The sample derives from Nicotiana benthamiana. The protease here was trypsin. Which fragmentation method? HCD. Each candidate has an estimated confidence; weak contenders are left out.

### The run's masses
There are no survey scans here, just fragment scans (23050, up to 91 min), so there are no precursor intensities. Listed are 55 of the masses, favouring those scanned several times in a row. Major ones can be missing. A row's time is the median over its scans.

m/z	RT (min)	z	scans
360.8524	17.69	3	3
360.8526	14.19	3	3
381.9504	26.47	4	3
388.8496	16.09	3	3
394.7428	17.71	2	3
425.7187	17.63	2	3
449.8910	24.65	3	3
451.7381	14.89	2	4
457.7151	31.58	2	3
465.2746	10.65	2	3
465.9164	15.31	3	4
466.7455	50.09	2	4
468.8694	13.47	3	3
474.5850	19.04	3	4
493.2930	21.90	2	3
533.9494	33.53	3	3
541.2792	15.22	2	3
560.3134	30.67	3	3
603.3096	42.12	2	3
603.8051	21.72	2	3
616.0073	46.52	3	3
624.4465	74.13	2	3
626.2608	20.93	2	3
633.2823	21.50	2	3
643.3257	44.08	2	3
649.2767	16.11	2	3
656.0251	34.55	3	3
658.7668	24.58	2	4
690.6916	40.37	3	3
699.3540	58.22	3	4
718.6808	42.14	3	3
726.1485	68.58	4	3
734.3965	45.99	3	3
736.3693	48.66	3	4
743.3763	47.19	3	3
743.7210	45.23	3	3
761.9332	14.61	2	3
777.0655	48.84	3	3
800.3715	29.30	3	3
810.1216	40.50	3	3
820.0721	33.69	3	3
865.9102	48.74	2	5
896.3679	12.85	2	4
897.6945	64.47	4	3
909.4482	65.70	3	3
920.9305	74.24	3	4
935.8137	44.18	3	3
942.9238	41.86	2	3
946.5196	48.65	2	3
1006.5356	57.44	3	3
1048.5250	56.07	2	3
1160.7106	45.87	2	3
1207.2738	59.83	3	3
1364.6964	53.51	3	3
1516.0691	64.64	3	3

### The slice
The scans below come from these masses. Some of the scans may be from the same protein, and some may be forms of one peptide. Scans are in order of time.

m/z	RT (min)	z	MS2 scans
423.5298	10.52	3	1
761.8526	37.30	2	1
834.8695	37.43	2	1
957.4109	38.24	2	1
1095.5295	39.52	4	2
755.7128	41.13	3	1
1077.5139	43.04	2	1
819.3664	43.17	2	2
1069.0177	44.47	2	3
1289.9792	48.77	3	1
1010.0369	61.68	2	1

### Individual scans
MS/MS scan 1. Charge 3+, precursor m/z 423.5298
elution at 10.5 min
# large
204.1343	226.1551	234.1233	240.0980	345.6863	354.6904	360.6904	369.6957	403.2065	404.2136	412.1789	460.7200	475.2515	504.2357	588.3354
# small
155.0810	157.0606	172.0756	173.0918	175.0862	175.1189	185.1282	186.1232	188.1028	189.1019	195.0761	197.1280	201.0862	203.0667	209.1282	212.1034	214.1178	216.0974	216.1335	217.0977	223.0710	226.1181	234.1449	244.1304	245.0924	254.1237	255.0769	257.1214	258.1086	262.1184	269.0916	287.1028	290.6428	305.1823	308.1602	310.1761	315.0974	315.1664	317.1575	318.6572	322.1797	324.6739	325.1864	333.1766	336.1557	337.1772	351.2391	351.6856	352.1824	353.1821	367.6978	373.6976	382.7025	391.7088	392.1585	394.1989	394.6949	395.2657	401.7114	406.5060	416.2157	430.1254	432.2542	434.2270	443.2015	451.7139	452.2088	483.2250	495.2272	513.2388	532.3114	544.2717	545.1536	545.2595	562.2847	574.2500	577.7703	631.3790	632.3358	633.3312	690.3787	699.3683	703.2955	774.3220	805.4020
Interpretation: NFSDDKQEASK [99%]
Fragment matches:
216.1335  y2-H2O
234.1233  a2
234.1449  y2
245.0924  b2-NH3
262.1184  b2
305.1823  y3
337.1772  y6-NH3 2+
394.1989  y7-H2O 2+
394.6949  y7-NH3 2+
403.2065  y7 2+
416.2157  y4-H2O
434.2270  y4
451.7139  y8-H2O 2+
452.2088  y8-NH3 2+
460.7200  y8 2+
495.2272  y9-H2O 2+
504.2357  y9 2+
544.2717  y5-H2O
545.2595  y5-NH3
562.2847  y5
577.7703  y10 2+
690.3787  y6
805.4020  y7

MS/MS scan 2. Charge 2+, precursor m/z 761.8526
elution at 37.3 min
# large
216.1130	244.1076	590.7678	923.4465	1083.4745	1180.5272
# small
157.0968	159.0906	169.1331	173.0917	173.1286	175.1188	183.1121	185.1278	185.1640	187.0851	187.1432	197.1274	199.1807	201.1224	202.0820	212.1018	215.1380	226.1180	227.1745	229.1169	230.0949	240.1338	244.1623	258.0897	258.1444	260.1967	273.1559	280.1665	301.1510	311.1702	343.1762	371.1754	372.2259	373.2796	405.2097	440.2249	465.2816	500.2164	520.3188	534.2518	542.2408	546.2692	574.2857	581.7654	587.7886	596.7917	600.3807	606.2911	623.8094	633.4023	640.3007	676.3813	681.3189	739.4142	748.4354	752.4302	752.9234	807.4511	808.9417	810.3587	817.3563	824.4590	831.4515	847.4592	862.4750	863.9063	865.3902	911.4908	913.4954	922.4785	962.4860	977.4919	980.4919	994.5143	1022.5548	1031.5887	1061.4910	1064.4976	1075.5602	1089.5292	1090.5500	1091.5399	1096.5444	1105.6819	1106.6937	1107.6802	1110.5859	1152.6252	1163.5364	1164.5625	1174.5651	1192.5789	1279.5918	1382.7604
Interpretation: GWVPC[Carbamidomethyl]LEFETER [99%]
Fragment matches:
159.0906  immonium W
169.1331  VP-CO internal
175.1188  y1
197.1274  VP internal
216.1130  a2
230.0949  PC[Carbamidomethyl]-CO internal
244.1076  b2
258.0897  PC[Carbamidomethyl] internal
343.1762  b3
371.1754  PC[Carbamidomethyl]L internal
405.2097  y3
440.2249  b4
500.2164  PC[Carbamidomethyl]LE internal
534.2518  y4
542.2408  y8 2+
581.7654  y9-H2O 2+
590.7678  y9 2+
640.3007  y10 2+
681.3189  y5
810.3587  y6
923.4465  y7
1083.4745  y8
1180.5272  y9
1279.5918  y10

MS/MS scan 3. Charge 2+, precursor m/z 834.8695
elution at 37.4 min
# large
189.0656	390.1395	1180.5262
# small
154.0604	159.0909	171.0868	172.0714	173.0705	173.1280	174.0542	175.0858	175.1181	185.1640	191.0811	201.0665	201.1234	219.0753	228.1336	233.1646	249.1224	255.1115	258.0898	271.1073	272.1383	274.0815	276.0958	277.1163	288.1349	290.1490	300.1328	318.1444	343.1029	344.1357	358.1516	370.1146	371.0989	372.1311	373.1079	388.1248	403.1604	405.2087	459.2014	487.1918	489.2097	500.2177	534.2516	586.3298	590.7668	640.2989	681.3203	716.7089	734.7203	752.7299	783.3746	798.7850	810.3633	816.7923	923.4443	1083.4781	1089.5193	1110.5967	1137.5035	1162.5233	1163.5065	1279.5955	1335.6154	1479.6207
Compared with scan 2, this peptide measures about 146.03 Da heavier. Recurring here: scan 2's y5, y6, y7, y8, y9, y9 2+, y10 and y10 2+. Moved by the same mass: that scan's b2 to 390.1395 (b3 here), b3 to 489.2097 (b4 here).
Interpretation: NGW[Dioxidation]VPC[Carbamidomethyl]LEFETER [90%]
Fragment matches:
154.0604  b2-H2O
159.0909  immonium W
172.0714  b2
175.1181  y1
249.1224  EF-CO internal
258.0898  PC[Carbamidomethyl] internal
276.0958  GW[Dioxidation] internal
277.1163  EF internal
290.1490  W[Dioxidation]V-CO internal
318.1444  W[Dioxidation]V internal
372.1311  b3-H2O
390.1395  b3
403.1604  C[Carbamidomethyl]LE internal
405.2087  y3
489.2097  b4
500.2177  PC[Carbamidomethyl]LE internal
534.2516  y4
590.7668  y9 2+
640.2989  y10 2+
681.3203  y5
810.3633  y6
923.4443  y7
1083.4781  y8
1162.5233  y9-H2O
1163.5065  y9-NH3
1180.5262  y9
1279.5955  y10

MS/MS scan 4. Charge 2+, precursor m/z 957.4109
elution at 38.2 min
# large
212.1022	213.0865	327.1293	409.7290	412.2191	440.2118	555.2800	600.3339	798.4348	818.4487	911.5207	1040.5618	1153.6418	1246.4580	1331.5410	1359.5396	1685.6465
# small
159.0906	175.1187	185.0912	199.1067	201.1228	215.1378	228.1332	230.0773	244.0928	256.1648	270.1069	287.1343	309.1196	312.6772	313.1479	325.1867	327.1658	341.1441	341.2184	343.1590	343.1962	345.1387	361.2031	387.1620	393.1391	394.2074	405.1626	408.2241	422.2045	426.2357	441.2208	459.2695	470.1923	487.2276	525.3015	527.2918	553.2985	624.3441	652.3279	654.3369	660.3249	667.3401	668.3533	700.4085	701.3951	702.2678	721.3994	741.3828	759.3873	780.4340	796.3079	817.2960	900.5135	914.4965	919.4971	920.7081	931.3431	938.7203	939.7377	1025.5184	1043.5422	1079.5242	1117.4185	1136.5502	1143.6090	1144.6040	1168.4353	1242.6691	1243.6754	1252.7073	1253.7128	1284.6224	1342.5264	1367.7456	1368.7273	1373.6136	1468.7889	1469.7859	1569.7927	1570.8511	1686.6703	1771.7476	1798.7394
Interpretation: RDDEGEDNWELPDGGLP [99%]
Fragment matches:
159.0906  immonium W
228.1332  GGL internal
230.0773  DGG internal
270.1069  PDG internal
325.1867  y4-H2O
327.1293  PDGG internal
343.1590  DGGL internal
343.1962  y4
387.1620  b3
440.2118  y5-H2O
555.2800  y6
668.3533  y7
702.2678  b6
817.2960  b7
931.3431  b8
1079.5242  y10-H2O
1117.4185  b9
1246.4580  b10
1331.5410  a11
1342.5264  b11-NH3
1359.5396  b11
1685.6465  b15
1798.7394  b16

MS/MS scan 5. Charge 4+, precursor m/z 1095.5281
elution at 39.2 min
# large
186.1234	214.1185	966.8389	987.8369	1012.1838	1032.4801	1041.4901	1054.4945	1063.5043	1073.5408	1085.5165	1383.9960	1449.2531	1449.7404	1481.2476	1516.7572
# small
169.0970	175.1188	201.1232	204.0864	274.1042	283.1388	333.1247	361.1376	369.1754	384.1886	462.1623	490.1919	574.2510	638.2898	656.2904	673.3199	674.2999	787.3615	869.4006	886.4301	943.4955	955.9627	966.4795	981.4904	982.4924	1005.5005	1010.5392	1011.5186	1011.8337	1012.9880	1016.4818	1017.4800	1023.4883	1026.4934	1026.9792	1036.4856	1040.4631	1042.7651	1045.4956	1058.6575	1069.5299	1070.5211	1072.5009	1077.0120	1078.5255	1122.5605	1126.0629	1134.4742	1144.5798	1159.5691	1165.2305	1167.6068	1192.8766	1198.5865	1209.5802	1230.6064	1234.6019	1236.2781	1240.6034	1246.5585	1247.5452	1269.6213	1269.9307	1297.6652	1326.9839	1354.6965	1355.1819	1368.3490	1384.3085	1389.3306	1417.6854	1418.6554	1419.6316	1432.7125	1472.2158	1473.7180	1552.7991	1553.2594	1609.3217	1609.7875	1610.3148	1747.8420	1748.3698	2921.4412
Interpretation: NVSTGDVNVEM[Oxidation]NAAPGVDLTQLLNNM[Oxidation]RSQYEQLAEQNRK [90%]
Fragment matches:
186.1234  a2
214.1185  b2
274.1042  TGD internal
283.1388  b3-H2O
333.1247  M[Oxidation]NA internal
361.1376  STGD internal
369.1754  PGVD internal
384.1886  b4-H2O
574.2510  b6
656.2904  b7-NH3
673.3199  b7
787.3615  b8
869.4006  b9-NH3
886.4301  b9
955.9627  y15 2+
987.8369  y25 3+
1011.5186  y26 3+
1012.9880  y16 2+
1069.5299  y17 2+
1126.0629  y18 2+
1165.2305  y30 3+
1236.2781  y32 3+
1240.6034  y20 2+
1354.6965  y22 2+
1389.3306  y37 3+
1432.7125  y24 2+
1449.2531  y25-CH4SO 2+
1472.2158  y25-H2O 2+
1481.2476  y25 2+
1516.7572  y26 2+
1609.3217  y28 2+

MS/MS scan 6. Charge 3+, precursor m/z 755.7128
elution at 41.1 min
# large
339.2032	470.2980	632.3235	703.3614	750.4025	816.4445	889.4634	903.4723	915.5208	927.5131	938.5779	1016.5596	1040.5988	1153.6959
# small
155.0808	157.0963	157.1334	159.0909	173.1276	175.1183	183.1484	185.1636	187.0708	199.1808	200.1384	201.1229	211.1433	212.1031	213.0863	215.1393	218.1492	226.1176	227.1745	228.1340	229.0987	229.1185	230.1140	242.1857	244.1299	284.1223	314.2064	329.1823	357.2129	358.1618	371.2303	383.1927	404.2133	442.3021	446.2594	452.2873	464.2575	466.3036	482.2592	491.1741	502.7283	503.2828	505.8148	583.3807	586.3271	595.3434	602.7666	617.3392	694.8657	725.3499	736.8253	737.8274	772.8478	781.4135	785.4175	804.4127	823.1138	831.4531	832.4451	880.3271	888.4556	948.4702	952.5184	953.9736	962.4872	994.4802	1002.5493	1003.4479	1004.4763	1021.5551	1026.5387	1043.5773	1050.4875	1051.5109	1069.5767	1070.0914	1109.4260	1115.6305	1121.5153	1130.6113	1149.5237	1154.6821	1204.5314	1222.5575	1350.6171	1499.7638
Interpretation: KLPMFGC[Carbamidomethyl]TDATQVLAEVGEAK [99%]
Fragment matches:
200.1384  y2-H2O
201.1229  y2-NH3
218.1492  y2
242.1857  b2
329.1823  y3-H2O
404.2133  y4
503.2828  y5
617.3392  b5
632.3235  y6
703.3614  y7
725.3499  b13 2+
816.4445  y8
915.5208  y9
1026.5387  y10-NH3
1043.5773  y10
1051.5109  b20-NH3 2+
1121.5153  b10
1222.5575  b11
1350.6171  b12

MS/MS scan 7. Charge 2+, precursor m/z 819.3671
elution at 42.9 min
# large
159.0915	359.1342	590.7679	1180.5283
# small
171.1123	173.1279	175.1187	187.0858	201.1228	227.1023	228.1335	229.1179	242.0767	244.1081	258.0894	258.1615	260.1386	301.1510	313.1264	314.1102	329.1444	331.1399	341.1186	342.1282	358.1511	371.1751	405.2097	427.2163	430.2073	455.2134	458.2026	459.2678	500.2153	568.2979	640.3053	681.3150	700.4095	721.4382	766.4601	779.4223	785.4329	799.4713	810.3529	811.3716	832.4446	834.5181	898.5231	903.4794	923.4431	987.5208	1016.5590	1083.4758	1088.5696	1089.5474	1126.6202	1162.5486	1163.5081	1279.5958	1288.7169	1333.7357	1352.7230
Against scan 3, this peptide measures about 31.00 Da lighter. Recurring here: scan 3's y3, y5, y7, y8, y9, y9 2+, y10 and y10 2+. Moved by the same mass: scan 3's b3 to 359.1342, b4 to 458.2026.
Interpretation: N[Deamidated]GWVPC[Carbamidomethyl]LEFETER [98%]
Fragment matches:
159.0915  immonium W
175.1187  y1
244.1081  GW internal
258.0894  PC[Carbamidomethyl] internal
331.1399  a3
359.1342  b3
371.1751  PC[Carbamidomethyl]L internal
405.2097  y3
430.2073  a4
458.2026  b4
500.2153  PC[Carbamidomethyl]LE internal
590.7679  y9 2+
640.3053  y10 2+
681.3150  y5
923.4431  y7
1083.4758  y8
1163.5081  y9-NH3
1180.5283  y9
1279.5958  y10

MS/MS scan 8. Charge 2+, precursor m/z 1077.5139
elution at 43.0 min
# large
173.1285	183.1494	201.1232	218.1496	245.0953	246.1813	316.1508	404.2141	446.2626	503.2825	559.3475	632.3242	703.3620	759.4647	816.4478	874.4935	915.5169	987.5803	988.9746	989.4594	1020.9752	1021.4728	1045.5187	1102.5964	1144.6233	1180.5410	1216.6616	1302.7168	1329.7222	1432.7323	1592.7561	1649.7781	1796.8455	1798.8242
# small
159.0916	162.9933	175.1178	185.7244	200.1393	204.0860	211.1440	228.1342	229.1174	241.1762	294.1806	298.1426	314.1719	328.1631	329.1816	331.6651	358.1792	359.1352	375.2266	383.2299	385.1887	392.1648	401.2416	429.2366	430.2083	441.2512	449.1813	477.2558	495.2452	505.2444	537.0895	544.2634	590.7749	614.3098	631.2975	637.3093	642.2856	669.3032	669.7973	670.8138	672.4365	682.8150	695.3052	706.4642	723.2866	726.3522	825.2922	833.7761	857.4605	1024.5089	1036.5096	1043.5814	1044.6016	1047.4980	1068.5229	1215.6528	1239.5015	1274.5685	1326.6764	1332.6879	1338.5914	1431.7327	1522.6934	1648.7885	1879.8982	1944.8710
Interpretation: no peptide assigned
Part of the spectrum fits: LPM[Oxidation]FGC[Carbamidomethyl]TDATQVLAEVGEAK (2+, m/z 1077.01): b2 211.1440, y2 218.1496, b3 358.1792, y4 404.2141, y5 503.2825, b4 505.2444, y6 632.3242, y7 703.3620, y8 816.4478, y9 915.5169, y11 1144.6233, y12 1215.6528, y14 1431.7327, y16 1648.7885

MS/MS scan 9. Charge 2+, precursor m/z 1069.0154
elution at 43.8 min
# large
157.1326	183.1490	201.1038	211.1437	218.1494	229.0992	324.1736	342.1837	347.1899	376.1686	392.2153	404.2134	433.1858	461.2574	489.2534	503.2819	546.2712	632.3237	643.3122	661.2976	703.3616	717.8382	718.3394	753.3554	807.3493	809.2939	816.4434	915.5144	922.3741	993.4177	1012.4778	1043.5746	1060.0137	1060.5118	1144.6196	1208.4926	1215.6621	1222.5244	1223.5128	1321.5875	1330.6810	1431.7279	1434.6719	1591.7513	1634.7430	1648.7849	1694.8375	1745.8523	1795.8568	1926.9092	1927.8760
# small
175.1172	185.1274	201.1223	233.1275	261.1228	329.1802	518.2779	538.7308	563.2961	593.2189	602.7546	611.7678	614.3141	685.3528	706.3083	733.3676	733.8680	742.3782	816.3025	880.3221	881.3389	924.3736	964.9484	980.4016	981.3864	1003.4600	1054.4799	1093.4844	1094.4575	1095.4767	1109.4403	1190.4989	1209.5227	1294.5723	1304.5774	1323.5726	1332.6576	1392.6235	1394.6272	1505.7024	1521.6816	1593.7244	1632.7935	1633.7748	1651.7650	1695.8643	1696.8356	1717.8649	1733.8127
Relative to scan 6, this peptide measures about 128.10 Da lighter. The peaks in common include that scan's y2, y4, y5, y6, y7, y8, y9 and y10. Moved by the same mass: that scan's b10 to 993.4177 (b9 here), b11 to 1094.4575 (b10 here), b12 to 1222.5244 (b11 here).
Interpretation: LPMFGC[Carbamidomethyl]TDATQVLAEVGEAK [99%]
Fragment matches:
157.1326  LA-CO internal
183.1490  a2
185.1274  LA internal
201.1038  PM-CO internal
201.1223  y2-NH3
211.1437  b2
218.1494  y2
229.0992  PM internal
324.1736  b3-H2O
329.1802  y3-H2O
342.1837  b3
347.1899  y3
376.1686  PMF internal
404.2134  y4
461.2574  a4
489.2534  b4
503.2819  y5
518.2779  a5
546.2712  b5
593.2189  PMFGC[Carbamidomethyl] internal
614.3141  y6-H2O
632.3237  y6
685.3528  y7-H2O
703.3616  y7
706.3083  b6
807.3493  b7
816.4434  y8
915.5144  y9
922.3741  b8
993.4177  b9
1003.4600  y19-H2O 2+
1012.4778  y19 2+
1043.5746  y10
1060.0137  prec-H2O 2+
1060.5118  prec-NH3 2+
1094.4575  b10
1144.6196  y11
1215.6621  y12
1222.5244  b11
1304.5774  b12-NH3
1321.5875  b12
1330.6810  y13
1431.7279  y14
1434.6719  b13
1505.7024  b14
1591.7513  y15
1634.7430  b15
1648.7849  y16
1733.8127  b16
1795.8568  y17
1926.9092  y18

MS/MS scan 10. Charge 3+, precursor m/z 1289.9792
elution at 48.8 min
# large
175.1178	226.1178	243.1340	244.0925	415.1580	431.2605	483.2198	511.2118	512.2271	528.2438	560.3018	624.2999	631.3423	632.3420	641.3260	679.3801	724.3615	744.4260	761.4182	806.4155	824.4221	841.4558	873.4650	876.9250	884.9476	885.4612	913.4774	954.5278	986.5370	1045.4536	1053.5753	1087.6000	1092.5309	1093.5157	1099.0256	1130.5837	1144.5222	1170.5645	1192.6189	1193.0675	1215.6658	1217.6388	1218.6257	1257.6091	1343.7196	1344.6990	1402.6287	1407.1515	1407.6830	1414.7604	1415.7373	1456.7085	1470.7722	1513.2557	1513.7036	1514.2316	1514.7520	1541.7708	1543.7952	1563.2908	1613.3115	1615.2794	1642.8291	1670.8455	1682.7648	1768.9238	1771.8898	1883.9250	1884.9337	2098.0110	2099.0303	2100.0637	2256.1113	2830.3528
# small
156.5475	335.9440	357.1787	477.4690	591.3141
Interpretation: IGNNEITVLVNDAEKGSDIDPQEAQQTLELAEANVK via the M+2 peak [95%]
Fragment matches:
226.1178  PQ internal
243.1340  EI internal
244.0925  NE internal
357.1787  NEI internal
415.1580  GNNE internal
431.2605  y4
511.2118  b5-NH3
528.2438  b5
560.3018  y5
624.2999  b6-NH3
631.3423  y6
632.3420  y6 isotope
641.3260  b6
724.3615  b7-H2O
744.4260  y7
824.4221  b8-NH3
841.4558  b8
873.4650  y8
884.9476  y16 2+
954.5278  b9
986.5370  y9
1053.5753  b10
1087.6000  y10
1192.6189  y22 2+
1215.6658  y11
1343.7196  y12
1407.1515  y26 2+
1414.7604  y13
1456.7085  y27 2+
1513.2557  y28 2+
1543.7952  y14
1613.3115  y30 2+
1768.9238  y16
1883.9250  y17
1884.9337  y17 isotope
2098.0110  b20
2099.0303  b20 isotope
2256.1113  y21

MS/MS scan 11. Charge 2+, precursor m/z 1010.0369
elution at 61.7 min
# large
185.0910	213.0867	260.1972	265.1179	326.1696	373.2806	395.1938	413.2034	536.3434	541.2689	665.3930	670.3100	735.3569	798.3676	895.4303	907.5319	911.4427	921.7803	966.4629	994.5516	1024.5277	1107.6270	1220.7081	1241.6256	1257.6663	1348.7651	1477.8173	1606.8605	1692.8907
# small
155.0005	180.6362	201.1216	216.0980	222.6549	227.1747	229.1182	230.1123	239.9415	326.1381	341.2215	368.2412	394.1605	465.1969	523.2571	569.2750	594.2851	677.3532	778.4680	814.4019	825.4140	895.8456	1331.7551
Interpretation: PDLSEEQLLSEIEYLLK [90%]
Fragment matches:
185.0910  a2
201.1216  LS internal
213.0867  b2
227.1747  LL internal
229.1182  DL internal
260.1972  y2
326.1696  b3
373.2806  y3
395.1938  b4-H2O
413.2034  b4
536.3434  y4
665.3930  y5
778.4680  y6
994.5516  y8
1107.6270  y9
1220.7081  y10
1331.7551  y11-NH3
1348.7651  y11
1477.8173  y12
1606.8605  y13

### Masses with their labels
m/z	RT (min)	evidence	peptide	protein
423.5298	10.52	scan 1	NFSDDKQEASK	Uncharacterized protein LOC104226503 (A0A1U7WDT7)
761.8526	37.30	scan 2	GWVPC[Carbamidomethyl]LEFETER	Ribulose bisphosphate carboxylase small subunit, chloroplastic (Q84QE5)
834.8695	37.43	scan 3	NGW[Dioxidation]VPC[Carbamidomethyl]LEFETER	Ribulose bisphosphate carboxylase small subunit, chloroplastic (Q84QE5)
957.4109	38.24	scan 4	RDDEGEDNWELPDGGLP	Uncharacterized protein LOC104226503 (A0A1U7WDT7)
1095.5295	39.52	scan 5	NVSTGDVNVEM[Oxidation]NAAPGVDLTQLLNNM[Oxidation]RSQYEQLAEQNRK	KRT10 of Homo sapiens (or a close relative), a contaminant
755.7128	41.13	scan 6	KLPMFGC[Carbamidomethyl]TDATQVLAEVGEAK	Ribulose bisphosphate carboxylase small subunit, chloroplastic (Q84QE5)
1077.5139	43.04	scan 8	unlabelled	-
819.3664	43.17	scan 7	N[Deamidated]GWVPC[Carbamidomethyl]LEFETER	Ribulose bisphosphate carboxylase small subunit, chloroplastic (Q84QE5)
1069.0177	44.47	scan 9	LPMFGC[Carbamidomethyl]TDATQVLAEVGEAK	Ribulose bisphosphate carboxylase small subunit, chloroplastic (Q84QE5)
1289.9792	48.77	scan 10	IGNNEITVLVNDAEKGSDIDPQEAQQTLELAEANVK via the M+2 peak	atpE
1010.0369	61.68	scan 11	PDLSEEQLLSEIEYLLK	Ribulose bisphosphate carboxylase small subunit, chloroplastic (Q84QE5)

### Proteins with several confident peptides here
- Scans 1 and 4: 2 peptides of Uncharacterized protein LOC104226503 (LOC104226503, A0A1U7WDT7, Nicotiana sylvestris). These scans cover residues 143-153 and 156-172 of its 173 residues.
- Scans 2, 3, 6, 7, 9 and 11: 5 peptides of Ribulose bisphosphate carboxylase small subunit, chloroplastic (LOC107771723, Q84QE5, Nicotiana tabacum). These scans cover residues 76-105 and 128-148 of its 180 residues.